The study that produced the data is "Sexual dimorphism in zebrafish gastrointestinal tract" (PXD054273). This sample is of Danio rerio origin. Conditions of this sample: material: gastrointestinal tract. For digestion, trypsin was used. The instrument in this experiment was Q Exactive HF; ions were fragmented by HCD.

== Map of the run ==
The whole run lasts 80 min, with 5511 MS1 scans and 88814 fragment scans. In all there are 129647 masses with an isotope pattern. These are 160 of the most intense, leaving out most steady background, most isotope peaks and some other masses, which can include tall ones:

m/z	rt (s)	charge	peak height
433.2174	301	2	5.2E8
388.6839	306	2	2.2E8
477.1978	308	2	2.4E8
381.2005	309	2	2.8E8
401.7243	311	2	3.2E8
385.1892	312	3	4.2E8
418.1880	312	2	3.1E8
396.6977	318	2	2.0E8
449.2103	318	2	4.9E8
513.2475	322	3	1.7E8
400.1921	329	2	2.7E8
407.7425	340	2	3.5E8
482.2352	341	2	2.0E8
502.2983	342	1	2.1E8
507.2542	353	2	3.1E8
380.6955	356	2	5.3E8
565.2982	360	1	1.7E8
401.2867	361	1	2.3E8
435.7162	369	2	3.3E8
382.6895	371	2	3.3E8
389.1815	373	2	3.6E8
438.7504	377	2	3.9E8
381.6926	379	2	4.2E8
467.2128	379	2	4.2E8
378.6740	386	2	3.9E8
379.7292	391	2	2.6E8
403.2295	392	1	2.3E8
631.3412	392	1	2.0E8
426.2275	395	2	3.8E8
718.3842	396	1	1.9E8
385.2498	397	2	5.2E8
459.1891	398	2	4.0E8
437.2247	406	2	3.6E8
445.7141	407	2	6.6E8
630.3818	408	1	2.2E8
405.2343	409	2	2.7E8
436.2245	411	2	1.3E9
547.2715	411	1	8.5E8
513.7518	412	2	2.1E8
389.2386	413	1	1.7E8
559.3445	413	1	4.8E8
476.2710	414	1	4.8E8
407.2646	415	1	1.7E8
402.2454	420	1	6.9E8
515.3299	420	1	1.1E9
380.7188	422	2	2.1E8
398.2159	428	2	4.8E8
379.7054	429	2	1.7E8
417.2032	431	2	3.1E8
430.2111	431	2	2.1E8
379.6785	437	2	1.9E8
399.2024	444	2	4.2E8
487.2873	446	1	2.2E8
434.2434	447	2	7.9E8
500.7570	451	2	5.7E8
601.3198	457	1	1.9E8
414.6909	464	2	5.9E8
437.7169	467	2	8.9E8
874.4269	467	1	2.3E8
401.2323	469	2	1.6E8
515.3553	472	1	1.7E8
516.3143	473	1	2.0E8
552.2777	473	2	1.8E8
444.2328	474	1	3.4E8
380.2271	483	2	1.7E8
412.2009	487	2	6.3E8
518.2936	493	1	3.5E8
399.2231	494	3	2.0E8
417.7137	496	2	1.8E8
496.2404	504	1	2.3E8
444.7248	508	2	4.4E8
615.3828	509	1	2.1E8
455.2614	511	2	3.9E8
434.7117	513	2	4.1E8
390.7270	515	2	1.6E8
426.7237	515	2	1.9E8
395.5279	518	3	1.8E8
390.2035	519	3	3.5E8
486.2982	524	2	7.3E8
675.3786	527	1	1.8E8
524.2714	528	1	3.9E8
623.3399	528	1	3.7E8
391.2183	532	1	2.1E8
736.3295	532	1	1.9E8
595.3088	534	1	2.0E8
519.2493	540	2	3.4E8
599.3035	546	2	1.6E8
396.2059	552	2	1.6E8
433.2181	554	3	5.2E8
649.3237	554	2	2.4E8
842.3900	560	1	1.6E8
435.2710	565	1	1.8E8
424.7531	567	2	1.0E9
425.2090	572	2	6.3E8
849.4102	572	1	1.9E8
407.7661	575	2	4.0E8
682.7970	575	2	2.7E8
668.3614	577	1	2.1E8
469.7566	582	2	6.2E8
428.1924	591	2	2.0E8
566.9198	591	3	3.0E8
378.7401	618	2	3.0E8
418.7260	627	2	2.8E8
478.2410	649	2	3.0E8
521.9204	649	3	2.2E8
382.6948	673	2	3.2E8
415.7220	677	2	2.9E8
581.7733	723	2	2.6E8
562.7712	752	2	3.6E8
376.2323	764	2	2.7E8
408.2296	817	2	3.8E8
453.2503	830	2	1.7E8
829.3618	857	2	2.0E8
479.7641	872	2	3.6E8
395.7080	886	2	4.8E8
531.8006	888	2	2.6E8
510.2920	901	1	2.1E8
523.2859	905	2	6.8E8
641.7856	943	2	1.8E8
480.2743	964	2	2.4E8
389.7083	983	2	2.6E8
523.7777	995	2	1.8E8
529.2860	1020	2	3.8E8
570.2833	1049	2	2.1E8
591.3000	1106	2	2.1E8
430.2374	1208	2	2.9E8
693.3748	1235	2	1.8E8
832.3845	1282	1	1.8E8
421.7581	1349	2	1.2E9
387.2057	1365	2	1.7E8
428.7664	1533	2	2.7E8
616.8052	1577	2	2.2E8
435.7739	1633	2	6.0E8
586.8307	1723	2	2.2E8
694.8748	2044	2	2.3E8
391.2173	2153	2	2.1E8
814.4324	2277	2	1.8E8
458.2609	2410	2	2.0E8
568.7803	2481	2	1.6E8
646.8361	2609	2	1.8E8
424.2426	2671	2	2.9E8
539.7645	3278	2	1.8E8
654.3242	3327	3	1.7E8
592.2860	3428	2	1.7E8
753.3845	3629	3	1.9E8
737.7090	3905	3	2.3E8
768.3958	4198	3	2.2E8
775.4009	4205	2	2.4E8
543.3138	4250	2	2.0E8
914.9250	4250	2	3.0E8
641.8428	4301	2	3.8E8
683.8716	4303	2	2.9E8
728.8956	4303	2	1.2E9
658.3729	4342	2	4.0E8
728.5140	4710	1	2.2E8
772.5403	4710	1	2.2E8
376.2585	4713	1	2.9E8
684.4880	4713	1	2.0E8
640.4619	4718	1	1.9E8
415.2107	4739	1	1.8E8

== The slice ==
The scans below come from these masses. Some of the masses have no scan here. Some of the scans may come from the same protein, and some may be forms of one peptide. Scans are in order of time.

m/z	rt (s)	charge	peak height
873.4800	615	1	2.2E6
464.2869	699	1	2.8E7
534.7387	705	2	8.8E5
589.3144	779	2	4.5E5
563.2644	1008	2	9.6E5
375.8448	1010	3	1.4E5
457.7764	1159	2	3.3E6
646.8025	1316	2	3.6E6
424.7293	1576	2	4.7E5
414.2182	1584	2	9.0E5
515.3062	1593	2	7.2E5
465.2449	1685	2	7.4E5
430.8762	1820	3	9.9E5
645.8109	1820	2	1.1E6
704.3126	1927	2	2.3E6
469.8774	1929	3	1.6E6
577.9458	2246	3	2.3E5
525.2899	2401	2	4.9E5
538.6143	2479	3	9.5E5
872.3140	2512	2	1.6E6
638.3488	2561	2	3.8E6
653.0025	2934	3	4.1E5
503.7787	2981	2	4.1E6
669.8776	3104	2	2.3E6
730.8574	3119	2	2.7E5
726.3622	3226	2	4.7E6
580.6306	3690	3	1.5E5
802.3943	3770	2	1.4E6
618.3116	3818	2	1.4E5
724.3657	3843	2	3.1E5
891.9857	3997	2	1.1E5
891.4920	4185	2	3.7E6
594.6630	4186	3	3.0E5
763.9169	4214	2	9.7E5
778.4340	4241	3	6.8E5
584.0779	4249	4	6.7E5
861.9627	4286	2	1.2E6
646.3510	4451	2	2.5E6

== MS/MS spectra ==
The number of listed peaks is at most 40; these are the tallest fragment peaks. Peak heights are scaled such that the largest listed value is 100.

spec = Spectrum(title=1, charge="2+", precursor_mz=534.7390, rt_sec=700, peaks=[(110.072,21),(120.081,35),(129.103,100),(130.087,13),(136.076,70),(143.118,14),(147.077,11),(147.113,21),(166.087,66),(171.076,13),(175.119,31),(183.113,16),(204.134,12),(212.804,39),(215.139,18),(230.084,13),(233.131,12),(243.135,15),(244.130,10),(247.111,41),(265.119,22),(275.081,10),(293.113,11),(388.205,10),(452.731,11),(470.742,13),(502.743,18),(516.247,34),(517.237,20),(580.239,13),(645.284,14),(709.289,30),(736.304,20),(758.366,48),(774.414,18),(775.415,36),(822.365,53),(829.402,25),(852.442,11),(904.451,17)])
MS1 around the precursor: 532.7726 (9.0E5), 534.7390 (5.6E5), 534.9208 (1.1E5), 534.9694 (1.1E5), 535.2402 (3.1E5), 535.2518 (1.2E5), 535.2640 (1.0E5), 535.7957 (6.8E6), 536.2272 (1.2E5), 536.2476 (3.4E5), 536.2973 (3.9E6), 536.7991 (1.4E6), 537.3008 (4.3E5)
What each peak is:
mz,ion
175.12,y(1)+
580.24,y(4)+
709.29,y(5)+
822.37,y(6)+
247.11,b(2)+
645.28,y(5)-CH4SO+
758.37,y(6)-CH4SO+
183.11,b(2)-CH4SO+
502.74,prec-CH4SO++
Sequences that fit:
  VM[Oxidation]IEEM[Oxidation]ER 0.99
From: Uncharacterized protein isoform X1 (zgc:101699, A0AC58JIQ7)

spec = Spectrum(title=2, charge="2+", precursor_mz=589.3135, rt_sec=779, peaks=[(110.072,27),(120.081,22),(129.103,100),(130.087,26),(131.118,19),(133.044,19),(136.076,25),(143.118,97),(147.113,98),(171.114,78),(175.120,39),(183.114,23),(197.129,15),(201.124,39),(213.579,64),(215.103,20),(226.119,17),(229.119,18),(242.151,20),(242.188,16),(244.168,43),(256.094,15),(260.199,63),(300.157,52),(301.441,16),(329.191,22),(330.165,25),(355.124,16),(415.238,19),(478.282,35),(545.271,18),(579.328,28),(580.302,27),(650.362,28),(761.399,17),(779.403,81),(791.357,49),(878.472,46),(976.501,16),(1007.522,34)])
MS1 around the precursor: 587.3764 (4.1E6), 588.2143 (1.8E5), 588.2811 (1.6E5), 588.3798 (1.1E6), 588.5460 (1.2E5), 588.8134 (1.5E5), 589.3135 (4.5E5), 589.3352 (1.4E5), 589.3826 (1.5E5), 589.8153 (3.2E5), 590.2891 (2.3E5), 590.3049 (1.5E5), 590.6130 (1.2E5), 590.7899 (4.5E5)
What each peak is:
mz,ion
147.11,y(1)+
244.17,y(2)+
478.28,y(4)+
579.33,y(5)+
650.36,y(6)+
779.40,y(7)+
878.47,y(8)+
1007.52,y(9)+
171.11,b(2)+
300.16,b(3)+
129.10,y(1)-H2O+
130.09,y(1)-NH3+
761.40,y(7)-H2O+
143.12,a(2)+
580.30,prec-H2O++
201.12,internal EV-CO
229.12,internal EV
110.07,imm H
Sequences that fit:
  GIEVEATPHPK 0.99
From: Mast cell protease 2 isoform X1 (si:ch211-212d10.1, A0AC58IHY4)

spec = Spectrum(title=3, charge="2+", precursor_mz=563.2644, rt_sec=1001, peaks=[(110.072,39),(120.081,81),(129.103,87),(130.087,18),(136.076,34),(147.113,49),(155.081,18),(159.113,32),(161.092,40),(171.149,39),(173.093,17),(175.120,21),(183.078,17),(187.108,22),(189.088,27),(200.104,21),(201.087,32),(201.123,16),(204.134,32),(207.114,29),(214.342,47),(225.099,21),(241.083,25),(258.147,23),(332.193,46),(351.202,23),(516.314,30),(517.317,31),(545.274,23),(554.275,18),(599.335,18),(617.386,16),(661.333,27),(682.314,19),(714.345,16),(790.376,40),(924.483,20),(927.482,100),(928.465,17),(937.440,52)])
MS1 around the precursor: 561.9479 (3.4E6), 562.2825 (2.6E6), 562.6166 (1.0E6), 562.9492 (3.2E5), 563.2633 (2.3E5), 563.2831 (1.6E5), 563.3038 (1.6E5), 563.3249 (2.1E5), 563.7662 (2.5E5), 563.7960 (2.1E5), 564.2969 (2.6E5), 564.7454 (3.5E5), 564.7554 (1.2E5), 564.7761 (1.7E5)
What each peak is:
mz,ion
147.11,y(1)+
661.33,y(5)+
790.38,y(6)+
937.44,y(7)+
189.09,b(2)+
129.10,y(1)-H2O+
130.09,y(1)-NH3+
258.15,y(2)-H2O+
161.09,a(2)+
110.07,imm H
120.08,imm F
Sequences that fit:
  TSFETFHEK 0.99
From: Alpha-1,4 glucan phosphorylase (pygb, A4IG19)

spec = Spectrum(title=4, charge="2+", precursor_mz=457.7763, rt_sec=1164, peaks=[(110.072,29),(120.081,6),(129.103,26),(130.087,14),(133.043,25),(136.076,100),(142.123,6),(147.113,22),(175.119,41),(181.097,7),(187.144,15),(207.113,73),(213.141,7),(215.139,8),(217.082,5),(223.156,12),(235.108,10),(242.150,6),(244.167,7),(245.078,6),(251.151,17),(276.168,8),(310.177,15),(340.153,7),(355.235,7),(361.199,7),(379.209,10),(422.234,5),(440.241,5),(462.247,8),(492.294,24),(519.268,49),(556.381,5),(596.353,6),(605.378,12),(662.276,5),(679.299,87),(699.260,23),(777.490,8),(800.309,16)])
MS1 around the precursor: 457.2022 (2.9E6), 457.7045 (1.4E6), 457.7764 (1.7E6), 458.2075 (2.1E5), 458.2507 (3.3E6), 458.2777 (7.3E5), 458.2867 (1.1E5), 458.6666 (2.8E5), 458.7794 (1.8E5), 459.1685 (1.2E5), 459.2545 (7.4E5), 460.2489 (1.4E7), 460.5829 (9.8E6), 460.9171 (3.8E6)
What each peak is:
mz,ion
147.11,y(1)+
310.18,y(2)+
777.49,y(6)+
251.15,b(2)+
379.21,b(3)+
492.29,b(4)+
605.38,b(5)+
129.10,y(1)-H2O+
130.09,y(1)-NH3+
361.20,b(3)-H2O+
223.16,a(2)+
355.24,internal LQI
110.07,imm H
136.08,imm Y
Sequences that fit:
  HLQIIYK 0.99
From: a variant or close relative of Alpha-1,4 glucan phosphorylase (pygb, A4IG19)

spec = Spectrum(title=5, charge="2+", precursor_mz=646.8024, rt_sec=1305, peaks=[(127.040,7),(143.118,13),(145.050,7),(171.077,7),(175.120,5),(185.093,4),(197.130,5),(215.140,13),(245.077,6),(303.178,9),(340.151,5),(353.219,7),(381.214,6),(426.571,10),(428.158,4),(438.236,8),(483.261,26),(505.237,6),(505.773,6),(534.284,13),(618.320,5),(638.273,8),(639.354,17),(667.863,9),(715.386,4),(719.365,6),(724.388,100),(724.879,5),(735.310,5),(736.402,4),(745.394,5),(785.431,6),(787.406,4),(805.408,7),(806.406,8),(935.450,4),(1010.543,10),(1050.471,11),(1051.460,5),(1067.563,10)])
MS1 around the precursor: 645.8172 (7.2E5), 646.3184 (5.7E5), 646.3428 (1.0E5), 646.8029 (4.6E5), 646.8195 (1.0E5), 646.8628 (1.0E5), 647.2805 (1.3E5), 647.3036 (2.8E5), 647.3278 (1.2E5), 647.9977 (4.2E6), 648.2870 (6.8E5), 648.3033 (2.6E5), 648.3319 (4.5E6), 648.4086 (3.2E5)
What each peak is:
mz,ion
175.12,y(1)+
303.18,y(2)+
505.24,y(4)+
618.32,y(5)+
719.37,y(6)+
806.41,y(7)+
935.45,y(8)+
1050.47,y(9)+
340.15,b(3)-H2O+
215.14,a(2)+
Sequences that fit:
  EIDESTLSDQR 0.99
From: Uncharacterized protein isoform X1 (zgc:101699, A0AC58JIQ7)

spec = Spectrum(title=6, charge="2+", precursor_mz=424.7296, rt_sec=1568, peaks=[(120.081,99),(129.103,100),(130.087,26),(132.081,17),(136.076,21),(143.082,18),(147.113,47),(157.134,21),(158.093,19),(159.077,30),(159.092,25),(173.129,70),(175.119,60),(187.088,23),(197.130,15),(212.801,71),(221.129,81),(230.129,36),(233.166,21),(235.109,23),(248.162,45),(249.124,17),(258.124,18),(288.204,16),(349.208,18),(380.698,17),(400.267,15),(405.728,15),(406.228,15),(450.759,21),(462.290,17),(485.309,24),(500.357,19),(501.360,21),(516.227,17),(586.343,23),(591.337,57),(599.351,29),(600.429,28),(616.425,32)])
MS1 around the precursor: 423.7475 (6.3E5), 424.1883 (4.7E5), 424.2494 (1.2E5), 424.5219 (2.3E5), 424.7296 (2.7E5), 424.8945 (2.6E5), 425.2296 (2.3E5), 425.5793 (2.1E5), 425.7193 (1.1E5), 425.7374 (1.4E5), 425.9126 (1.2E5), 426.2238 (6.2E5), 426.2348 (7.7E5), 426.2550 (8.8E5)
What each peak is:
mz,ion
147.11,y(1)+
248.16,y(2)+
349.21,y(3)+
462.29,y(4)+
591.34,y(5)+
258.12,b(2)+
129.10,y(1)-H2O+
130.09,y(1)-NH3+
380.70,y(6)-NH3++
230.13,a(2)+
159.09,imm W
Sequences that fit:
  AWEITTK 0.90
From: Alpha-1,4 glucan phosphorylase (pygb, A4IG19)

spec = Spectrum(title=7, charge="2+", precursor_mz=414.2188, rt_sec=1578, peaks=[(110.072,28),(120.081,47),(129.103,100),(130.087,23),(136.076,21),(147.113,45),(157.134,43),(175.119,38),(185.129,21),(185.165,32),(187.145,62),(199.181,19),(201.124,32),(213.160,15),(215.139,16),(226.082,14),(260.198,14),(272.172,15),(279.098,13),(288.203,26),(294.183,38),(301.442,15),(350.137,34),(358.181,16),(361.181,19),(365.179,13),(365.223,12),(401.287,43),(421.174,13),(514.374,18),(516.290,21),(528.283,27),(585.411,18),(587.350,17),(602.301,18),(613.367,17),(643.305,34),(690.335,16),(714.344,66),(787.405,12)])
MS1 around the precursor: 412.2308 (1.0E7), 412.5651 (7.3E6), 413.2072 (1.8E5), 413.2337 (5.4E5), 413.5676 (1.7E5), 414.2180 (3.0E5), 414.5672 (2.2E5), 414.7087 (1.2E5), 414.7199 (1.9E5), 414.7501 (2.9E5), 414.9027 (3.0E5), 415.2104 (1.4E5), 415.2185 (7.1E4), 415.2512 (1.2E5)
What each peak is:
mz,ion
147.11,y(1)+
294.18,y(2)+
365.22,y(3)+
528.28,y(4)+
643.31,y(5)+
714.34,y(6)+
185.13,b(2)+
129.10,y(1)-H2O+
130.09,y(1)-NH3+
157.13,a(2)+
350.14,internal ADY
421.17,internal ADYA
120.08,imm F
136.08,imm Y
Sequences that fit:
  IADYAFK 0.95
From: Isocitrate dehydrogenase [NAD] subunit, mitochondrial (idh3g, F1QZA4)

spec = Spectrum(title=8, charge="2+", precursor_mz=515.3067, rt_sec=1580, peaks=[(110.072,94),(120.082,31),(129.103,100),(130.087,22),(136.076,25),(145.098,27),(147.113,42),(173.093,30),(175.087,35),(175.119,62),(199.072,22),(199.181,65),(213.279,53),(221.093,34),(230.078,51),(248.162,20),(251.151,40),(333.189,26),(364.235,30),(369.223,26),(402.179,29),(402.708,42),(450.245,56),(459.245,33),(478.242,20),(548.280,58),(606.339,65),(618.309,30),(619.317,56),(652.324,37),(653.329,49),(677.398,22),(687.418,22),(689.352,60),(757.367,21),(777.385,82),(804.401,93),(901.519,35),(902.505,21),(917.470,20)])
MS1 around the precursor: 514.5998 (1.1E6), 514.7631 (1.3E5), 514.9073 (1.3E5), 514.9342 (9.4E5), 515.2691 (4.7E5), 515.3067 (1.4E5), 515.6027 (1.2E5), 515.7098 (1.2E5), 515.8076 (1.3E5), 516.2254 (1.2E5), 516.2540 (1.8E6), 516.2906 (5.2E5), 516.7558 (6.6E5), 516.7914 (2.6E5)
What each peak is:
mz,ion
175.12,y(1)+
687.42,y(6)+
901.52,y(8)+
Sequences that fit:
  KDVLQSLAR 0.90
From: Uncharacterized protein isoform X1 (zgc:101699, A0AC58JIQ7)
Probably mixed in: LHLC[Carbamidomethyl]QISAASQGTR (3+, m/z 514.60): b(2)+ 251.15, y(3)+ 333.19, b(3)+ 364.24, y(5)+ 548.28, y(6)+ 619.32, b(5)+ 652.32, y(8)+ 777.39

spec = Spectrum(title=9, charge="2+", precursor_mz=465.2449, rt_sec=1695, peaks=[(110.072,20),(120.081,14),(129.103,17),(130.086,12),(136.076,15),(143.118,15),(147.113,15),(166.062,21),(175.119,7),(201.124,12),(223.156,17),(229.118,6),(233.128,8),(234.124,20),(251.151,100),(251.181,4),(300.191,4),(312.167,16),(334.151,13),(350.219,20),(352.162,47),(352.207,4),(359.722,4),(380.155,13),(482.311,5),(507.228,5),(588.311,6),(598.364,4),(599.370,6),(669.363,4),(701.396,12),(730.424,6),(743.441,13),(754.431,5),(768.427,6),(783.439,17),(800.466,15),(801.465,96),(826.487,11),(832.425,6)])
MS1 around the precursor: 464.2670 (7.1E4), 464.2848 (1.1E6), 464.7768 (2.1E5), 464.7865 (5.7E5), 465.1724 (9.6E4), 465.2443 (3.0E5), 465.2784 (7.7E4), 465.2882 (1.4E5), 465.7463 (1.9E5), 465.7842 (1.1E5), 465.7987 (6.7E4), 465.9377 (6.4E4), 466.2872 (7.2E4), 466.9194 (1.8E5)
What each peak is:
mz,ion
147.11,y(1)+
669.36,y(5)+
832.43,y(6)+
507.23,b(4)+
129.10,y(1)-H2O+
130.09,y(1)-NH3+
768.43,y(6)-CH4SO+
233.13,a(2)+
136.08,imm Y
Sequences that fit:
  PYM[Oxidation]VYIK 0.85
  something else 0.15
From: Mast cell protease 2 isoform X1 (si:ch211-212d10.1, A0AC58IHY4)

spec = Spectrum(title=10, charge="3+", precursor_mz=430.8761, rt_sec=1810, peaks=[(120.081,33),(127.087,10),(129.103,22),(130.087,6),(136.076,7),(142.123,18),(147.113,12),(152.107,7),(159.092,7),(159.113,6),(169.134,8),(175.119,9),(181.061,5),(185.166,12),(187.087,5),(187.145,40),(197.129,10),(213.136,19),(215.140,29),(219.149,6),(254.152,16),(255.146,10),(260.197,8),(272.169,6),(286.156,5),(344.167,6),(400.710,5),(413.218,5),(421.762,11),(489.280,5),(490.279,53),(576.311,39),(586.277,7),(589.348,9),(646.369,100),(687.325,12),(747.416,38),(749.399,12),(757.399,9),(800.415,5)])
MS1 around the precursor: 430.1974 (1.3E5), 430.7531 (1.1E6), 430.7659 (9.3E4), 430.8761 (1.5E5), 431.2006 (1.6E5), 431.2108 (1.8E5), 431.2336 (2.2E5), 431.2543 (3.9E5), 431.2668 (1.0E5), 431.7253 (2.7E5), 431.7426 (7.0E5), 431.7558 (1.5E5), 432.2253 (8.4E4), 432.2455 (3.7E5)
What each peak is:
mz,ion
147.11,y(1)+
586.28,y(5)+
687.33,y(6)+
344.17,y(6)++
800.42,y(7)+
400.71,y(7)++
129.10,y(1)-H2O+
130.09,y(1)-NH3+
120.08,imm F
Sequences that fit:
  EDFVLTAAHC[Carbamidomethyl]K 0.90
From: Mast cell protease 2 isoform X1 (si:ch211-212d10.1, A0AC58IHY4)

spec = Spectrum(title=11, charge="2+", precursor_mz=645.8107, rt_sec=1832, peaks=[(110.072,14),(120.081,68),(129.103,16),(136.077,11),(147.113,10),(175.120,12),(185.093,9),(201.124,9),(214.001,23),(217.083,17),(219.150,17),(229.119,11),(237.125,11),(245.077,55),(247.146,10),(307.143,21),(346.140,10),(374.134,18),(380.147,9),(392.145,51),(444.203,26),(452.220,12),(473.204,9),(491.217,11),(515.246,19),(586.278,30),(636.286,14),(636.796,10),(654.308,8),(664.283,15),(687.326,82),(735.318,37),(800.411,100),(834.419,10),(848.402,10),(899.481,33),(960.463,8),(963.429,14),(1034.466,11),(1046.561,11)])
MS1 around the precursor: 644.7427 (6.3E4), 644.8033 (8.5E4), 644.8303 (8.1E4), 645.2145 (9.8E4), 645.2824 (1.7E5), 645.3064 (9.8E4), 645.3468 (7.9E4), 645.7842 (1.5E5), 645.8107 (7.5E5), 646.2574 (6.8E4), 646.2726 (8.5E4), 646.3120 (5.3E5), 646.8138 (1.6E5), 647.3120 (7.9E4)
The same neutral mass as scan 10, at another charge and at about the same time. Recurring here: that scan's y(1)+, y(5)+, y(6)+ and y(7)+.
What each peak is:
mz,ion
147.11,y(1)+
307.14,y(2)+
444.20,y(3)+
515.25,y(4)+
586.28,y(5)+
687.33,y(6)+
800.41,y(7)+
899.48,y(8)+
1046.56,y(9)+
245.08,b(2)+
392.15,b(3)+
491.22,b(4)+
129.10,y(1)-H2O+
374.13,b(3)-H2O+
473.20,b(4)-H2O+
217.08,a(2)+
219.15,internal FV-CO
247.15,internal FV
110.07,imm H
120.08,imm F
Sequences that fit:
  EDFVLTAAHC[Carbamidomethyl]K 0.99
From: Mast cell protease 2 isoform X1 (si:ch211-212d10.1, A0AC58IHY4)

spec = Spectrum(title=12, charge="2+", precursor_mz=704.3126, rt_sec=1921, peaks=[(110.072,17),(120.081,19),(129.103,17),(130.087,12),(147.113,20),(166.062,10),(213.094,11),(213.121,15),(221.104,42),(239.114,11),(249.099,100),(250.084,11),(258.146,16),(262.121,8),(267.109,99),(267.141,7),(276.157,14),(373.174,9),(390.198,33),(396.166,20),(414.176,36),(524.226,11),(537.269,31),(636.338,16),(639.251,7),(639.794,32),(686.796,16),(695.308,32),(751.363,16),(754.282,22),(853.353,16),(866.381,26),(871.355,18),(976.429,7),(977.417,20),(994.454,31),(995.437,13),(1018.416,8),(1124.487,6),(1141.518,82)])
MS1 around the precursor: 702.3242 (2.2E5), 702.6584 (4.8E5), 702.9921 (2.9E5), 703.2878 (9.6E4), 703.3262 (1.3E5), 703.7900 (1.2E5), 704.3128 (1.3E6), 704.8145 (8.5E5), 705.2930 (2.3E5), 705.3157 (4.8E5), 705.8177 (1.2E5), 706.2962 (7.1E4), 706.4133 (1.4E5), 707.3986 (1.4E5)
What each peak is:
mz,ion
147.11,y(1)+
276.16,y(2)+
390.20,y(3)+
537.27,y(4)+
636.34,y(5)+
751.36,y(6)+
866.38,y(7)+
994.45,y(8)+
1141.52,y(9)+
639.79,y(10)++
267.11,b(2)+
414.18,b(3)+
871.36,b(7)+
1018.42,b(8)+
129.10,y(1)-H2O+
130.09,y(1)-NH3+
258.15,y(2)-H2O+
373.17,y(3)-NH3+
976.43,y(8)-H2O+
977.42,y(8)-NH3+
1124.49,y(9)-NH3+
249.10,b(2)-H2O+
396.17,b(3)-H2O+
524.23,b(4)-H2O+
639.25,b(5)-H2O+
754.28,b(6)-H2O+
853.35,b(7)-H2O+
239.11,a(2)+
695.31,prec-H2O++
262.12,internal FN
110.07,imm H
120.08,imm F
Sequences that fit:
  EHFQDDVFNEK 0.99
From: Nicotinamide phosphoribosyltransferase (nampt1, E7F8T6)

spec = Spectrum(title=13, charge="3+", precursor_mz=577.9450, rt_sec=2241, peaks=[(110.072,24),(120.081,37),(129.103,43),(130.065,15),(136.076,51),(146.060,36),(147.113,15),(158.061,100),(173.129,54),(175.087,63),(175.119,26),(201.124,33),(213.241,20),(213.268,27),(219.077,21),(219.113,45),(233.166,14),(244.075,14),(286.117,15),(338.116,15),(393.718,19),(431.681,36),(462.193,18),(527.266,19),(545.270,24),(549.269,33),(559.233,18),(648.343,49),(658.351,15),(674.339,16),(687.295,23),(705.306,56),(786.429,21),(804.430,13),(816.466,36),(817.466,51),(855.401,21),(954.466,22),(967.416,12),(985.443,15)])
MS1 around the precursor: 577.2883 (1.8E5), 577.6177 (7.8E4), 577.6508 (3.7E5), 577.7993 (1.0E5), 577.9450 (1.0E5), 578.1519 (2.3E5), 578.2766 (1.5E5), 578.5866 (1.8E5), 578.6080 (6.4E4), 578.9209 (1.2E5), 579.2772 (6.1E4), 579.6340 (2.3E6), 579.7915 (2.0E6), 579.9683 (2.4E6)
What each peak is:
mz,ion
147.11,y(1)+
549.27,y(4)+
648.34,y(5)+
804.43,y(7)+
129.10,y(1)-H2O+
786.43,y(7)-H2O+
393.72,y(7)-H2O++
967.42,b(10)-H2O+
110.07,imm H
Sequences that fit:
  SSLEHESASGVVEC[Carbamidomethyl]LK 0.90
From: Isocitrate dehydrogenase [NAD] subunit, mitochondrial (idh3g, F1QZA4)

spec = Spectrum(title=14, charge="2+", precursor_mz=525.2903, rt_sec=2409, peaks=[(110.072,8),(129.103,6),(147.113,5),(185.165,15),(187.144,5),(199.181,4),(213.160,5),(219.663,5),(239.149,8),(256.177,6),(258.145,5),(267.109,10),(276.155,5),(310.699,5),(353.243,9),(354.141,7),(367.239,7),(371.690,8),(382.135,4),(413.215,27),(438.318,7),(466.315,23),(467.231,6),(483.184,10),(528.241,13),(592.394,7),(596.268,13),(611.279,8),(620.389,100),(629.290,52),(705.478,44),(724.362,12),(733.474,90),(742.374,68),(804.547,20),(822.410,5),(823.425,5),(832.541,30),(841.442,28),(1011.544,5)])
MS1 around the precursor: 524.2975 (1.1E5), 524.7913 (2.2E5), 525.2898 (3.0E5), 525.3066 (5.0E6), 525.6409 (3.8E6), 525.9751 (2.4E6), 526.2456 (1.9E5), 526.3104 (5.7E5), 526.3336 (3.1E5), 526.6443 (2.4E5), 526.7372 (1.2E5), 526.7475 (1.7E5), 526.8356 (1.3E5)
What each peak is:
mz,ion
147.11,y(1)+
129.10,y(1)-H2O+
258.15,y(3)-NH3+
187.14,a(2)+
Sequences that fit:
  ITDLMTVAGK at M+1 0.35
  something else 0.65
From: Uncharacterized protein isoform X1 (zgc:101699, A0AC58JIQ7), if the peptide is right

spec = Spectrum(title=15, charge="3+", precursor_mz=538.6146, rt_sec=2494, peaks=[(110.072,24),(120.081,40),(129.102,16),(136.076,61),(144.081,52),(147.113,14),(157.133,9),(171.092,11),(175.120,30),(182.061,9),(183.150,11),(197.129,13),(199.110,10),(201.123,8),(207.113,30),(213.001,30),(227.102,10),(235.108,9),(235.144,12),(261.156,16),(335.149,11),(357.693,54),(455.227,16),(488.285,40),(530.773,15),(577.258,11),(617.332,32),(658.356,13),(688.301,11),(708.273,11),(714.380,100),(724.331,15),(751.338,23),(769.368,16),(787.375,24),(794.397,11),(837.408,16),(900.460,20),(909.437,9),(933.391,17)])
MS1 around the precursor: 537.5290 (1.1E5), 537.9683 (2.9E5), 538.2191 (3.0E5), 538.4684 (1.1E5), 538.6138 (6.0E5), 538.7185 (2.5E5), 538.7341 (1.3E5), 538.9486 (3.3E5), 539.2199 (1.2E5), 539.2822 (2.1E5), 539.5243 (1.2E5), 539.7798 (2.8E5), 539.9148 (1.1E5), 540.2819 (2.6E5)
What each peak is:
mz,ion
175.12,y(1)+
488.29,y(4)+
617.33,y(5)+
714.38,y(6)+
357.69,y(6)++
235.11,b(2)+
688.30,b(6)+
787.38,b(7)+
900.46,b(8)+
769.37,b(7)-H2O+
207.11,a(2)+
199.11,internal PE-CO
201.12,internal TV
227.10,internal PE
110.07,imm H
136.08,imm Y
Sequences that fit:
  AYTNHTVLPEALER 0.99
From: Alpha-1,4 glucan phosphorylase (pygb, A4IG19)

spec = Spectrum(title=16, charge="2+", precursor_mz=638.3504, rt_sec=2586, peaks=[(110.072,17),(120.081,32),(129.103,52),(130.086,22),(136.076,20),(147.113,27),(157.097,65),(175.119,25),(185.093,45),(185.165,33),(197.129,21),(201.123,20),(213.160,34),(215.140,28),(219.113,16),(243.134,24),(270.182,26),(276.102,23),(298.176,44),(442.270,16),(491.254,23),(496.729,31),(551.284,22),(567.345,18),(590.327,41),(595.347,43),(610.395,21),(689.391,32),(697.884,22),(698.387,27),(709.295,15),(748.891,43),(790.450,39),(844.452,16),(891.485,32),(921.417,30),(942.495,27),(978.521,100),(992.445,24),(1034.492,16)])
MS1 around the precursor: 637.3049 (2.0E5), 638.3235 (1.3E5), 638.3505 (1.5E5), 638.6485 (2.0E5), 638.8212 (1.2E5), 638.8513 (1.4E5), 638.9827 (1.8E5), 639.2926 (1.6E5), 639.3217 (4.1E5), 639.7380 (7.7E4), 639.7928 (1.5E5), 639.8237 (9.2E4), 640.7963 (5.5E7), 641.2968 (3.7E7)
What each peak is:
mz,ion
175.12,y(1)+
491.25,y(4)+
590.33,y(5)+
689.39,y(6)+
790.45,y(7)+
891.49,y(8)+
978.52,y(9)+
185.09,b(2)+
298.18,b(3)+
157.10,a(2)+
270.18,a(3)+
Sequences that fit:
  [Acetyl]-AAISTTVVSTQR 0.99
From: Plac8 onzin related protein 1 isoform X1 (ponzr1, A0AC58FZV1)

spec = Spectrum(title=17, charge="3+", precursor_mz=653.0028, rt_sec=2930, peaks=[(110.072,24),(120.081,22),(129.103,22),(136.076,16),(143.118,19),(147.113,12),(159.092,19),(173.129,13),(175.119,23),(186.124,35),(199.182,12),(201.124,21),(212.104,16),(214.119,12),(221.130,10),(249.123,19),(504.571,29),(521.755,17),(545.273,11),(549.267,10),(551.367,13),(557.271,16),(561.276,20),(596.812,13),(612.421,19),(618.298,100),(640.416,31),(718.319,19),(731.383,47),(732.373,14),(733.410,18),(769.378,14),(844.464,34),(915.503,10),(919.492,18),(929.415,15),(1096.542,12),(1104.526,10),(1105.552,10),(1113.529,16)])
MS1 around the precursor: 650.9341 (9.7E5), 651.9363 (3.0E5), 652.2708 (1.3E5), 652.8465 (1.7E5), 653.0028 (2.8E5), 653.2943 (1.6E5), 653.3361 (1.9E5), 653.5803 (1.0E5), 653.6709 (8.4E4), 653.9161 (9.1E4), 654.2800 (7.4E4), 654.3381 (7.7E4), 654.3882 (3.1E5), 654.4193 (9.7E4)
What each peak is:
mz,ion
175.12,y(1)+
561.28,y(6)+
618.30,y(7)+
731.38,y(8)+
844.46,y(9)+
915.50,y(10)+
718.32,b(6)+
929.42,b(8)+
521.76,b(9)++
1113.53,b(10)+
557.27,b(10)++
Sequences that fit:
  C[Carbamidomethyl]SQDKVPNIALLGSGGGQR 0.90
From: Uncharacterized protein isoform X1 (zgc:101699, A0AC58JIQ7)

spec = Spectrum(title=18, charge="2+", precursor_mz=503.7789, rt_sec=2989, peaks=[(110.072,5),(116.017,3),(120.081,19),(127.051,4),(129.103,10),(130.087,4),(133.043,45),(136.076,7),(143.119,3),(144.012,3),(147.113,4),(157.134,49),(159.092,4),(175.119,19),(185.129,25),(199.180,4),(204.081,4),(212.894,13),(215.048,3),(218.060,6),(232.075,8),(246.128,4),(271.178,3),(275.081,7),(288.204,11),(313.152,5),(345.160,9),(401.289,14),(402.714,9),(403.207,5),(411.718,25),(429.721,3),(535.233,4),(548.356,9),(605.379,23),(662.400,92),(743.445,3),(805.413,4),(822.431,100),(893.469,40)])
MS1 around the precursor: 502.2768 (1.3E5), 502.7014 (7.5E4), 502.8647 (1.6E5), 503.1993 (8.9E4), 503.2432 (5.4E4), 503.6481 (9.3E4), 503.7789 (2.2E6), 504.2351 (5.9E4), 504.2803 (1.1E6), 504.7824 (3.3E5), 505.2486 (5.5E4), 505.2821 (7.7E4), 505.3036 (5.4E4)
What each peak is:
mz,ion
175.12,y(1)+
288.20,y(2)+
401.29,y(3)+
548.36,y(4)+
605.38,y(5)+
662.40,y(6)+
822.43,y(7)+
411.72,y(7)++
893.47,y(8)+
185.13,b(2)+
345.16,b(3)+
271.18,y(2)-NH3+
403.21,y(7)-NH3++
157.13,a(2)+
204.08,internal AC[Carbamidomethyl]-CO
218.06,internal C[Carbamidomethyl]G
232.08,internal AC[Carbamidomethyl]
275.08,internal C[Carbamidomethyl]GG
120.08,imm F
133.04,imm C(cam)
Sequences that fit:
  LAC[Carbamidomethyl]GGFLIR 0.99
From: Mast cell protease 2 isoform X1 (si:ch211-212d10.1, A0AC58IHY4)

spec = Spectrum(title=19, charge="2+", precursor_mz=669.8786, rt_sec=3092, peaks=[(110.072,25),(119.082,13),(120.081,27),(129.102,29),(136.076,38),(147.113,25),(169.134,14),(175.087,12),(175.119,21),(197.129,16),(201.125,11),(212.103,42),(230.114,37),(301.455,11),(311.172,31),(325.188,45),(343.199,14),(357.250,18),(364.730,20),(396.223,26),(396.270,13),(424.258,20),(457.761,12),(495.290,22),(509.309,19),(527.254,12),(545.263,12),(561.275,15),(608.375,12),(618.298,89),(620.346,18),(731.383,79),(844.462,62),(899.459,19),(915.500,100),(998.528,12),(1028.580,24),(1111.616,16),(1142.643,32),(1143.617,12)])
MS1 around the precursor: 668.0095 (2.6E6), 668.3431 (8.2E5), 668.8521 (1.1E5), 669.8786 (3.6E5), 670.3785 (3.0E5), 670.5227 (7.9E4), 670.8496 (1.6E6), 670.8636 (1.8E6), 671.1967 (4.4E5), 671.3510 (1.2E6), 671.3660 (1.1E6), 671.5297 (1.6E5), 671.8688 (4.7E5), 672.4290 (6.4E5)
Against scan 17, the neutral mass is about 618.24 Da lighter. Recurring here: that scan's y(1)+, y(6)+, y(7)+, y(8)+, y(9)+ and y(10)+. Shifted by that mass: that scan's b(8)+ to 311.17 (b(3)+ here), b(10)+ to 495.29 (b(5)+ here).
What each peak is:
mz,ion
175.12,y(1)+
561.28,y(6)+
618.30,y(7)+
731.38,y(8)+
844.46,y(9)+
915.50,y(10)+
1028.58,y(11)+
1142.64,y(12)+
620.35,y(13)++
197.13,b(2)+
311.17,b(3)+
424.26,b(4)+
495.29,b(5)+
608.38,b(6)+
169.13,a(2)+
212.10,internal PN
325.19,internal PNI
396.22,internal PNIA
509.31,internal PNIAL
Sequences that fit:
  VPNIALLGSGGGQR 0.99
From: Uncharacterized protein isoform X1 (zgc:101699, A0AC58JIQ7)
Probably mixed in: TQLVAGTNYFVK (2+, m/z 670.86): y(1)+ 147.11, b(2)+ 230.11, b(3)+ 343.20, y(8)+ 899.46, y(9)+ 998.53, y(10)+ 1111.62

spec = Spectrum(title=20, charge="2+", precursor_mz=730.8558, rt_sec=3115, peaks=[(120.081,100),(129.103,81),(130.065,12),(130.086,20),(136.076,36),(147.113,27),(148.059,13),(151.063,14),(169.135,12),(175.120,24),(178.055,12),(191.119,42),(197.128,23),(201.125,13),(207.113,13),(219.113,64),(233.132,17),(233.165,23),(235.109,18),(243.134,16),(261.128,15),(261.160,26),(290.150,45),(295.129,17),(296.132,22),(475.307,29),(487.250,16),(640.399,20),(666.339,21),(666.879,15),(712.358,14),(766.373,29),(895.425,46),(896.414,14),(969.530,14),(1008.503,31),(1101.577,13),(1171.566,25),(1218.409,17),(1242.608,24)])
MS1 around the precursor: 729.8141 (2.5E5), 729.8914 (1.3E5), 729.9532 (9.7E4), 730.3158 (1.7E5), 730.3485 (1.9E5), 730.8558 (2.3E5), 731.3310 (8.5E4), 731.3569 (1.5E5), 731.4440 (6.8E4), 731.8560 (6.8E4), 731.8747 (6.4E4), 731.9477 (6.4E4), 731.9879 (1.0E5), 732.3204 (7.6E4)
What each peak is:
mz,ion
147.11,y(1)+
766.37,y(6)+
895.43,y(7)+
1008.50,y(8)+
1171.57,y(9)+
1242.61,y(10)+
219.11,b(2)+
290.15,b(3)+
129.10,y(1)-H2O+
130.09,y(1)-NH3+
191.12,a(2)+
207.11,internal AY-CO
235.11,internal AY
243.13,internal LE
120.08,imm F
136.08,imm Y
Sequences that fit:
  FAAYLENEYNVK 0.99
From: Alpha-1,4 glucan phosphorylase (pygb, A4IG19)

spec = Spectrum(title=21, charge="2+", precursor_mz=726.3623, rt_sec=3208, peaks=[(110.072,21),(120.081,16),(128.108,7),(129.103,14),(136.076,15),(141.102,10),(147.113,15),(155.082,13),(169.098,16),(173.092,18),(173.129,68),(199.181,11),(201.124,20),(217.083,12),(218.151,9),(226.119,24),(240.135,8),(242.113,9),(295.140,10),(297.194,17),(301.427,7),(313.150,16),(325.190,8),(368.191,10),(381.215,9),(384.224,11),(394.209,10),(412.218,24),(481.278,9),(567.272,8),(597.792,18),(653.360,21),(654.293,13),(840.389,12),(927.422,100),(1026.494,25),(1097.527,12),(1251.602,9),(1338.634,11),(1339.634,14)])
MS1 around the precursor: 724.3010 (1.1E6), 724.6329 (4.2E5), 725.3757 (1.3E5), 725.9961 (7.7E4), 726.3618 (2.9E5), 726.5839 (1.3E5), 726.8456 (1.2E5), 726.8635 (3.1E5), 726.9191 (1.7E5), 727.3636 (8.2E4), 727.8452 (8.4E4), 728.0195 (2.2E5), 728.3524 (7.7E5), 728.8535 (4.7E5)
What each peak is:
mz,ion
147.11,y(1)+
218.15,y(2)+
381.22,y(3)+
567.27,y(5)+
840.39,y(7)+
927.42,y(8)+
1026.49,y(9)+
1097.53,y(10)+
597.79,y(11)++
1251.60,y(12)+
1338.63,y(13)+
201.12,b(2)+
129.10,y(1)-H2O+
240.14,b(3)-H2O+
173.13,a(2)+
141.10,internal PA-CO
155.08,internal GP
169.10,internal PA
226.12,internal GPA
242.11,internal SGP
313.15,internal SGPA
325.19,internal GPAV
136.08,imm Y
1339.63,y(13)+ isotope
Sequences that fit:
  ISGPAVSWSDAYAK 0.99
From: Uncharacterized protein isoform X1 (zgc:101699, A0AC58JIQ7)

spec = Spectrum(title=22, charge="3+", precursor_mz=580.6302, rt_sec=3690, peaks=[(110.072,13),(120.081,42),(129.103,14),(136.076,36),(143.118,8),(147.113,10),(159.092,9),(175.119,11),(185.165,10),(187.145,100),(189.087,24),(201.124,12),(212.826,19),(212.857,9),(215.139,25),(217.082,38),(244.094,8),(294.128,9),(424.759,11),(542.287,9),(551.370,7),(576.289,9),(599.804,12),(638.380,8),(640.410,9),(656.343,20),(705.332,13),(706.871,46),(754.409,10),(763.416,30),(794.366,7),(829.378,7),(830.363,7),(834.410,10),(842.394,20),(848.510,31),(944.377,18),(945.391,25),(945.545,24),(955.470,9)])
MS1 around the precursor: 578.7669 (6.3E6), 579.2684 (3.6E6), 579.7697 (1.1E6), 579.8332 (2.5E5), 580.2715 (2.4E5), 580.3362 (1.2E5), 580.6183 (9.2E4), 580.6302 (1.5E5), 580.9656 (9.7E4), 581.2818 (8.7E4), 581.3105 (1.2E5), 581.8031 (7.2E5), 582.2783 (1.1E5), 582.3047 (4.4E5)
What each peak is:
mz,ion
175.12,y(1)+
794.37,y(6)+
542.29,b(5)+
705.33,b(6)+
599.80,b(10)++
215.14,a(2)+
110.07,imm H
120.08,imm F
136.08,imm Y
Sequences that fit:
  LEGLEYKLHDFGYR 0.35
  something else 0.65
From: Nicotinamide phosphoribosyltransferase (nampt1, E7F8T6), if the peptide is right

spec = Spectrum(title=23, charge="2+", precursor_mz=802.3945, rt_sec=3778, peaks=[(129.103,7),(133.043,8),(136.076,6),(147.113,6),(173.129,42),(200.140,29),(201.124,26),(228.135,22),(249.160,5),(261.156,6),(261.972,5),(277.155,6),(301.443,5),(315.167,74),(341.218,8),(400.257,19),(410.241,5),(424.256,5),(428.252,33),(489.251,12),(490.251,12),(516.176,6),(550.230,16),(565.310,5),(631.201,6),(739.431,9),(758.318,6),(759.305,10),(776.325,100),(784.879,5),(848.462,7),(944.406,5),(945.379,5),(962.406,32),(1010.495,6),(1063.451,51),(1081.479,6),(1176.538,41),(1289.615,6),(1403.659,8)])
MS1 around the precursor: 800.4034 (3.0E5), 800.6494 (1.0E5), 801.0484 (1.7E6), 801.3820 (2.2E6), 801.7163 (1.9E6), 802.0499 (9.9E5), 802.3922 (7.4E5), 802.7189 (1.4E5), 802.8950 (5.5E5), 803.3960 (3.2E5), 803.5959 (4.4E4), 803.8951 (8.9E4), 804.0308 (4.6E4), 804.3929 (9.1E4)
What each peak is:
mz,ion
147.11,y(1)+
261.16,y(2)+
550.23,y(4)+
776.33,y(6)+
962.41,y(7)+
1063.45,y(8)+
1176.54,y(9)+
1289.62,y(10)+
1403.66,y(11)+
201.12,b(2)+
315.17,b(3)+
428.25,b(4)+
129.10,y(1)-H2O+
758.32,y(6)-H2O+
759.31,y(6)-NH3+
945.38,y(7)-NH3+
410.24,b(4)-H2O+
173.13,a(2)+
400.26,a(4)+
200.14,internal NI-CO
228.14,internal NI
341.22,internal NII
516.18,internal PEC[Carbamidomethyl]E
133.04,imm C(cam)
Sequences that fit:
  TVNIITWPEC[Carbamidomethyl]ENK 0.99
From: Mast cell protease 2 isoform X1 (si:ch211-212d10.1, A0AC58IHY4)

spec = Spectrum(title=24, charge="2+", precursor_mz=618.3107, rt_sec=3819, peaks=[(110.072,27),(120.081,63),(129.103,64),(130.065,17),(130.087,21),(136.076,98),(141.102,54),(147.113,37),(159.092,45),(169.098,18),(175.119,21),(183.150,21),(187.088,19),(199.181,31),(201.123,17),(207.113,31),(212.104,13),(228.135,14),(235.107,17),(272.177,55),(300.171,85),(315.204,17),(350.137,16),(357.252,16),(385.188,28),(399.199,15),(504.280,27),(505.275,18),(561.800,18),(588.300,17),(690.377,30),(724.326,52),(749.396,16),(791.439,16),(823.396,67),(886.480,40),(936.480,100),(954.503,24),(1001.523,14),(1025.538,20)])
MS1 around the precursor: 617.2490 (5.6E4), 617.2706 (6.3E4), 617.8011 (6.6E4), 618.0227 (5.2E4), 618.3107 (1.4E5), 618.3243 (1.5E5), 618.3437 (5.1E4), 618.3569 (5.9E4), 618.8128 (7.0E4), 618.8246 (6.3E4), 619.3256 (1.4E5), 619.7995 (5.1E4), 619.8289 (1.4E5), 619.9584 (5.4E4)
What each peak is:
mz,ion
147.11,y(1)+
690.38,y(6)+
886.48,y(8)+
1001.52,y(9)+
235.11,b(2)+
350.14,b(3)+
129.10,y(1)-H2O+
130.09,y(1)-NH3+
207.11,a(2)+
136.08,imm Y
Sequences that fit:
  YADPVSDLLDK 0.90
From: protein-serine/threonine phosphatase (ctdsp1, A0A8M9PT21)

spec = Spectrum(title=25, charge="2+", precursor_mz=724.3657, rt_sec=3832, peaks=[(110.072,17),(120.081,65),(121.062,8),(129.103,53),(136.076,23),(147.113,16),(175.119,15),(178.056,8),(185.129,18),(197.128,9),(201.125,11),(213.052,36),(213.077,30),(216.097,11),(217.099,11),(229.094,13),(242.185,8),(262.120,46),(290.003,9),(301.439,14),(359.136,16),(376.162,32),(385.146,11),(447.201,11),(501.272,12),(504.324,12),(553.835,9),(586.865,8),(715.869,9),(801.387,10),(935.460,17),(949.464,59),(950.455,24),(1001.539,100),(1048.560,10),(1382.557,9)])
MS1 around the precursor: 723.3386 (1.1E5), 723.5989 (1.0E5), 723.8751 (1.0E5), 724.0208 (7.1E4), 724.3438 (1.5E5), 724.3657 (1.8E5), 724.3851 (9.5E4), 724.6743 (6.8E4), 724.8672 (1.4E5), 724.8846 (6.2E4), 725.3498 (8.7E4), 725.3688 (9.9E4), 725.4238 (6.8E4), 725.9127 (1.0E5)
What each peak is:
mz,ion
147.11,y(1)+
504.32,y(4)+
1001.54,y(9)+
501.27,y(9)++
262.12,b(2)+
376.16,b(3)+
447.20,b(4)+
129.10,y(1)-H2O+
359.14,b(3)-NH3+
229.09,internal NN
120.08,imm F
Sequences that fit:
  FNNAPGDDIMLLK 0.85
  something else 0.15
From: Mast cell protease 2 isoform X1 (si:ch211-212d10.1, A0AC58IHY4)

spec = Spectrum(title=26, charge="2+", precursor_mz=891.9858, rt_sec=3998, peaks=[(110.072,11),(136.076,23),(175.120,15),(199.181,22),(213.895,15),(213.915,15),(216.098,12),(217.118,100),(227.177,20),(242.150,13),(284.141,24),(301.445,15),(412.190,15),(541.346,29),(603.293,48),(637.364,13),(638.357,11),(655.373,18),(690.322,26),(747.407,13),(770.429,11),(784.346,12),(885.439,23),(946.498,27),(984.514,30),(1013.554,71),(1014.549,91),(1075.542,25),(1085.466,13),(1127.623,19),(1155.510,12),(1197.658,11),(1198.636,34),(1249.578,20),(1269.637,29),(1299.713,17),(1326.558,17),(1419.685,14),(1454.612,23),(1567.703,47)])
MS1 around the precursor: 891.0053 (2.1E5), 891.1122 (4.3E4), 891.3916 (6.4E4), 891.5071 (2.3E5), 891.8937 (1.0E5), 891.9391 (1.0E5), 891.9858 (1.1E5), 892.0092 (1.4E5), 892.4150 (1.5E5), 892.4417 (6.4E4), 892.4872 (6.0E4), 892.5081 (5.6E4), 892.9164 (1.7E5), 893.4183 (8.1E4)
What each peak is:
mz,ion
175.12,y(1)+
541.35,y(5)+
770.43,y(7)+
885.44,y(8)+
984.51,y(9)+
1269.64,y(12)+
227.18,b(2)+
1013.55,b(10)+
638.36,y(6)-H2O+
199.18,a(2)+
Sequences that fit:
  LITSVADVVN[Deamidated]NDPVIGR 0.70
  LITSVADVVNN[Deamidated]DPVIGR 0.05
  something else 0.25
From: a variant or close relative of Alpha-1,4 glucan phosphorylase (pygb, A4IG19), if the peptide is right

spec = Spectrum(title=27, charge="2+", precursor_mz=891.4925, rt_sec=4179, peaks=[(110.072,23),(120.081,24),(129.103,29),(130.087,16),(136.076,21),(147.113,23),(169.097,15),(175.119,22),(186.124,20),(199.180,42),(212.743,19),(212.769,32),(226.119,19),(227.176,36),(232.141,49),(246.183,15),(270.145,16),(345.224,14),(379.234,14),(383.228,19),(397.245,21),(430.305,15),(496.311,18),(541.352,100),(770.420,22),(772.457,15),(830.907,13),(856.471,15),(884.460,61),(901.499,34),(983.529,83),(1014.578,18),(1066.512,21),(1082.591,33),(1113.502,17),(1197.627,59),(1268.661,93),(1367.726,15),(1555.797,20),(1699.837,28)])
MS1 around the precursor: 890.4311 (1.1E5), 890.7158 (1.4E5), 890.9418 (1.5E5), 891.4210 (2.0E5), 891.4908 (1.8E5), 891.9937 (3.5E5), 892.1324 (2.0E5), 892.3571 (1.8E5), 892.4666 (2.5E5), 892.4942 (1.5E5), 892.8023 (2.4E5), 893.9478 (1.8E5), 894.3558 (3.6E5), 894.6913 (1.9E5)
What each peak is:
mz,ion
175.12,y(1)+
232.14,y(2)+
345.22,y(3)+
541.35,y(5)+
770.42,y(7)+
884.46,y(8)+
983.53,y(9)+
1082.59,y(10)+
1197.63,y(11)+
1268.66,y(12)+
1367.73,y(13)+
1555.80,y(15)+
227.18,b(2)+
397.25,b(4)-H2O+
496.31,b(5)-H2O+
199.18,a(2)+
Sequences that fit:
  LITSVADVVNNDPVIGR 0.99
From: a variant or close relative of Alpha-1,4 glucan phosphorylase (pygb, A4IG19)

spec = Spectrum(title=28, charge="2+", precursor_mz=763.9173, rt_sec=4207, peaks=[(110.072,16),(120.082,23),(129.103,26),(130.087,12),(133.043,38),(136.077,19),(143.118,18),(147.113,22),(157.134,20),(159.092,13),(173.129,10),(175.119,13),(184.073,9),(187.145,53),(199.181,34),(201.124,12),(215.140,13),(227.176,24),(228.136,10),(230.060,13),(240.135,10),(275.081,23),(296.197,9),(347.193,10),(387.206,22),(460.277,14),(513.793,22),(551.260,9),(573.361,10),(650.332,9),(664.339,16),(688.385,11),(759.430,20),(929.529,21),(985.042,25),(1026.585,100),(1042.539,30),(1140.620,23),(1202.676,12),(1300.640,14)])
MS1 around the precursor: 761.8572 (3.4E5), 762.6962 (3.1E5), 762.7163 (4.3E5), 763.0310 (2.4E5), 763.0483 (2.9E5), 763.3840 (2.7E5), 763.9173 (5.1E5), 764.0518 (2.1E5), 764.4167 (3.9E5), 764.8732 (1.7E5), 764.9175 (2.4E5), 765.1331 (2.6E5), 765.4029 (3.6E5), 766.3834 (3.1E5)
What each peak is:
mz,ion
147.11,y(1)+
347.19,y(3)+
460.28,y(4)+
573.36,y(5)+
688.39,y(6)+
759.43,y(7)+
929.53,y(9)+
1026.59,y(10)+
513.79,y(10)++
1140.62,y(11)+
227.18,b(2)+
387.21,b(3)+
129.10,y(1)-H2O+
130.09,y(1)-NH3+
199.18,a(2)+
275.08,internal C[Carbamidomethyl]N
133.04,imm C(cam)
Sequences that fit:
  LLC[Carbamidomethyl]NPGLADIIAEK 0.99
From: Alpha-1,4 glucan phosphorylase (pygb, A4IG19)

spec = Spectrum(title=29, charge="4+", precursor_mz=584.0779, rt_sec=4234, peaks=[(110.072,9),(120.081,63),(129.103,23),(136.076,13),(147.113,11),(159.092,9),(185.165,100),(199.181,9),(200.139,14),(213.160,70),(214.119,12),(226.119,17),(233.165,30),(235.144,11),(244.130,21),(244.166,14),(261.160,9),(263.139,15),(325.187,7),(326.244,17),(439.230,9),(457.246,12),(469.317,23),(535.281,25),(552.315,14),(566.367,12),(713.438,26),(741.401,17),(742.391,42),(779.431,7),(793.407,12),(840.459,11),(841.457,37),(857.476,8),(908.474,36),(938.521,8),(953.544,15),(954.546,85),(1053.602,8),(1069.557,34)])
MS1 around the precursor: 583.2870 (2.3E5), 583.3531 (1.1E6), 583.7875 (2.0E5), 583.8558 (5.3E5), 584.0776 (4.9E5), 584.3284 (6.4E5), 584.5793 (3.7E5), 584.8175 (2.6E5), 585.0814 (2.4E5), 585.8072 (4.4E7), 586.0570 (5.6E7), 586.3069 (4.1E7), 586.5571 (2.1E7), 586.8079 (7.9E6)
What each peak is:
mz,ion
147.11,y(1)+
244.17,y(2)+
857.48,y(7)+
1069.56,y(9)+
535.28,y(9)++
469.32,b(4)+
566.37,b(5)+
713.44,b(6)+
129.10,y(1)-H2O+
325.19,internal NIP
439.23,internal PQVN
552.32,internal PQVNI
120.08,imm F
Sequences that fit:
  KLNIPFPQVNIPDQDIEKPK 0.90
From: Uncharacterized protein isoform X1 (zgc:101699, A0AC58JIQ7)
Probably mixed in: LVLVNAVYFK (2+, m/z 583.35): b(2)+ 213.16, b(3)+ 326.24, y(3)+ 457.25, y(6)+ 741.40, y(7)+ 840.46, y(8)+ 953.54

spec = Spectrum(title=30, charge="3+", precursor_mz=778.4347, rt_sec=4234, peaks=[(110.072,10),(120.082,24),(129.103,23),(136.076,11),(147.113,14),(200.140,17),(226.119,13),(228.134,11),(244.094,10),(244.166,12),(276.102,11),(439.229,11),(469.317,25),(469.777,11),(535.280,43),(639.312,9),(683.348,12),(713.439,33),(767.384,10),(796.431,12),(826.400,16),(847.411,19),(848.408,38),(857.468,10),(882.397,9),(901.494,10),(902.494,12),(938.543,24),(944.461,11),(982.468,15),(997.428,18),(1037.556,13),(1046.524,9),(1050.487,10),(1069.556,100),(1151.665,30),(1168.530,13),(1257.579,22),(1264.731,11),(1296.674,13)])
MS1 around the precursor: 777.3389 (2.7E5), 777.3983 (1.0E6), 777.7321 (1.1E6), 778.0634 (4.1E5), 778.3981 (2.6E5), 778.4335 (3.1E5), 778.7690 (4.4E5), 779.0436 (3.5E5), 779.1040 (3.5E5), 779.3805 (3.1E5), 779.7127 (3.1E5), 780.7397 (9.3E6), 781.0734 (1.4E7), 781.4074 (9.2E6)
Same neutral mass as scan 29, at another charge and at about the same time. Shared peaks include that scan's b(4)+, b(6)+, y(1)+, y(2)+, y(7)+, y(9)+ and y(9)++.
What each peak is:
mz,ion
147.11,y(1)+
244.17,y(2)+
857.47,y(7)+
1069.56,y(9)+
535.28,y(9)++
1296.67,y(11)+
469.32,b(4)+
713.44,b(6)+
938.54,b(8)+
469.78,b(8)++
1151.67,b(10)+
1264.73,b(11)+
129.10,y(1)-H2O+
1037.56,y(18)-H2O++
200.14,internal LN-CO
226.12,internal PQ
228.13,internal LN
244.09,internal DQ
439.23,internal PQVN
683.35,internal PFPQVN
120.08,imm F
Sequences that fit:
  KLNIPFPQVNIPDQDIEKPK 0.90
From: Uncharacterized protein isoform X1 (zgc:101699, A0AC58JIQ7)

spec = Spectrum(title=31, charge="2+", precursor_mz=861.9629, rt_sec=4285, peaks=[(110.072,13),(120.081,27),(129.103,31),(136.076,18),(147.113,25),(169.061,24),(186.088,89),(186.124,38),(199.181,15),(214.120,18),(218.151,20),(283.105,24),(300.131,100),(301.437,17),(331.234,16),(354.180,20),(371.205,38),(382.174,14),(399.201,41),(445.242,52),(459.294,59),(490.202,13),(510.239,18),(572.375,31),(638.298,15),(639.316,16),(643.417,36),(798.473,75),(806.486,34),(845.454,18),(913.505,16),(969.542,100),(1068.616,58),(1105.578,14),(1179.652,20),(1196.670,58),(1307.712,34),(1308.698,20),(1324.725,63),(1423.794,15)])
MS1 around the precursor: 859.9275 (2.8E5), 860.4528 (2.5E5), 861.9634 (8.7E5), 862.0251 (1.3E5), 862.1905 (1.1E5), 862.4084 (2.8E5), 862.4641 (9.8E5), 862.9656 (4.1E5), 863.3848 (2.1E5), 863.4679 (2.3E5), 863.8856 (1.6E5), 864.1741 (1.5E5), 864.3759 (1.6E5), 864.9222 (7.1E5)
What each peak is:
mz,ion
147.11,y(1)+
218.15,y(2)+
331.23,y(3)+
459.29,y(5)+
572.38,y(6)+
643.42,y(7)+
806.49,y(8)+
969.54,y(9)+
1068.62,y(10)+
1196.67,y(11)+
1324.73,y(12)+
1423.79,y(13)+
186.09,b(2)+
300.13,b(3)+
399.20,b(4)+
129.10,y(1)-H2O+
1179.65,y(11)-NH3+
1307.71,y(12)-NH3+
169.06,b(2)-NH3+
283.11,b(3)-NH3+
382.17,b(4)-NH3+
510.24,b(5)-NH3+
638.30,b(6)-NH3+
371.21,a(4)+
186.12,internal NV-CO
214.12,internal NV
136.08,imm Y
Sequences that fit:
  GQNVQQVYYAIGALAK 0.99
From: Myosin heavy chain 7 (myh7, F1QZW1)

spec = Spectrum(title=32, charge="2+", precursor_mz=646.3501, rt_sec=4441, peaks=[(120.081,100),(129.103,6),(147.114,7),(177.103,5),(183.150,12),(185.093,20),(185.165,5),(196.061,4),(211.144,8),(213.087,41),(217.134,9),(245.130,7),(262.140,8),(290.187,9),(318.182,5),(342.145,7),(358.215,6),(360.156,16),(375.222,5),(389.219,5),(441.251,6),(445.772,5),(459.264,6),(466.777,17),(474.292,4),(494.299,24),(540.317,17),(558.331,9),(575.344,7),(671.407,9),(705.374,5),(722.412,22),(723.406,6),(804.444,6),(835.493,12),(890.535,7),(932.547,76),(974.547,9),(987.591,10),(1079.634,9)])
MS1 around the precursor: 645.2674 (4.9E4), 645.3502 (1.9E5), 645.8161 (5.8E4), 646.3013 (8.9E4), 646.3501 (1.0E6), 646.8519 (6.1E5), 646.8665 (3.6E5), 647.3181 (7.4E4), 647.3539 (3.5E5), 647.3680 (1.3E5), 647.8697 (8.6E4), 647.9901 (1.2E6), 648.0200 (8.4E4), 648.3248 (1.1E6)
What each peak is:
mz,ion
147.11,y(1)+
262.14,y(2)+
375.22,y(3)+
474.29,y(4)+
575.34,y(5)+
722.41,y(6)+
835.49,y(7)+
932.55,y(8)+
466.78,y(8)++
540.32,y(9)++
213.09,b(2)+
360.16,b(3)+
129.10,y(1)-H2O+
342.15,b(3)-H2O+
185.09,a(2)+
183.15,internal PI-CO
211.14,internal PI
217.13,internal PF-CO
245.13,internal PF
358.22,internal FPI
459.26,internal PIFT
558.33,internal PIFTV
120.08,imm F
Sequences that fit:
  DPFPIFTVIDK 0.99
From: Uncharacterized protein isoform X1 (zgc:101699, A0AC58JIQ7)

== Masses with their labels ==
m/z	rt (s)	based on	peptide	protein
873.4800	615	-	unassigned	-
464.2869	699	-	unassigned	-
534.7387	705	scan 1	VM[Oxidation]IEEM[Oxidation]ER	Uncharacterized protein isoform X1 (A0AC58JIQ7)
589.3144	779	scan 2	GIEVEATPHPK	si:ch211-212d10.1
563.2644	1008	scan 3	TSFETFHEK	pygb
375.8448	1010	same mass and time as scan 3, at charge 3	TSFETFHEK	pygb
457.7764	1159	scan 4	HLQIIYK	a variant or close relative of pygb
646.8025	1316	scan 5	EIDESTLSDQR	Uncharacterized protein isoform X1 (A0AC58JIQ7)
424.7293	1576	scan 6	AWEITTK	pygb
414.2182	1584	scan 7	IADYAFK	idh3g
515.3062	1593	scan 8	KDVLQSLAR	Uncharacterized protein isoform X1 (A0AC58JIQ7)
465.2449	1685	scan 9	PYM[Oxidation]VYIK	si:ch211-212d10.1
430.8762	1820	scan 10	EDFVLTAAHC[Carbamidomethyl]K	si:ch211-212d10.1
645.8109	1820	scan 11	EDFVLTAAHC[Carbamidomethyl]K	si:ch211-212d10.1
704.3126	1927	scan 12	EHFQDDVFNEK	nampt1
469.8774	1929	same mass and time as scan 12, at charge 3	EHFQDDVFNEK	nampt1
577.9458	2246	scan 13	SSLEHESASGVVEC[Carbamidomethyl]LK	idh3g
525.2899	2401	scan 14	ITDLMTVAGK at M+1 (only a guess)	Uncharacterized protein isoform X1 (A0AC58JIQ7), if the peptide is right
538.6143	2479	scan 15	AYTNHTVLPEALER	pygb
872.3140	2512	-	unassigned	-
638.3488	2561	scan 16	[Acetyl]-AAISTTVVSTQR	ponzr1
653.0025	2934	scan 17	C[Carbamidomethyl]SQDKVPNIALLGSGGGQR	Uncharacterized protein isoform X1 (A0AC58JIQ7)
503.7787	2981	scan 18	LAC[Carbamidomethyl]GGFLIR	si:ch211-212d10.1
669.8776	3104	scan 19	VPNIALLGSGGGQR	Uncharacterized protein isoform X1 (A0AC58JIQ7)
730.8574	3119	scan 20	FAAYLENEYNVK	pygb
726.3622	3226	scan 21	ISGPAVSWSDAYAK	Uncharacterized protein isoform X1 (A0AC58JIQ7)
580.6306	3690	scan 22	LEGLEYKLHDFGYR (only a guess)	nampt1, if the peptide is right
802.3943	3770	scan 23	TVNIITWPEC[Carbamidomethyl]ENK	si:ch211-212d10.1
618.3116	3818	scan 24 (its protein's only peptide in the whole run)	YADPVSDLLDK	ctdsp1 (rests on one peptide)
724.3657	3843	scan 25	FNNAPGDDIMLLK	si:ch211-212d10.1
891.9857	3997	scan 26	LITSVADVVN[Deamidated]NDPVIGR (uncertain)	a variant or close relative of pygb, if the peptide is right
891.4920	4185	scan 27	LITSVADVVNNDPVIGR	a variant or close relative of pygb
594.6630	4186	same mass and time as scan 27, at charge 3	LITSVADVVNNDPVIGR	a variant or close relative of pygb
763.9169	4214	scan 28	LLC[Carbamidomethyl]NPGLADIIAEK	pygb
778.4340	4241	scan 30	KLNIPFPQVNIPDQDIEKPK	Uncharacterized protein isoform X1 (A0AC58JIQ7)
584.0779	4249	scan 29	KLNIPFPQVNIPDQDIEKPK	Uncharacterized protein isoform X1 (A0AC58JIQ7)
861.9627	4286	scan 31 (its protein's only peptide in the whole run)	GQNVQQVYYAIGALAK	myh7 (rests on one peptide)
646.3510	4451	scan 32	DPFPIFTVIDK	Uncharacterized protein isoform X1 (A0AC58JIQ7)

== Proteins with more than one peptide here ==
- Scans 1, 5, 8, 17, 19, 21, 29, 30 and 32: 8 peptides of Uncharacterized protein isoform X1 (zgc:101699, A0AC58JIQ7). These scans cover residues 30-38, 43-61, 119-132, 160-170, 176-186, 272-279 and 461-480 of its 554 residues. Scan 14 may belong here too.
- Scans 2, 9, 10, 11, 18, 23 and 25: 6 peptides of Mast cell protease 2 isoform X1 (si:ch211-212d10.1, A0AC58IHY4). These scans cover residues 147-153, 159-178, 197-220 and 230-242 of its 360 residues.
- Scans 3, 4, 6, 15, 20, 27 and 28: 7 peptides of Alpha-1,4 glucan phosphorylase (pygb, A4IG19) or of its close relatives. Scan 26 may belong here too.
- Scans 7 and 13: 2 peptides of Isocitrate dehydrogenase [NAD] subunit, mitochondrial (idh3g, F1QZA4). These scans cover residues 173-188 and 198-204 of its 391 residues.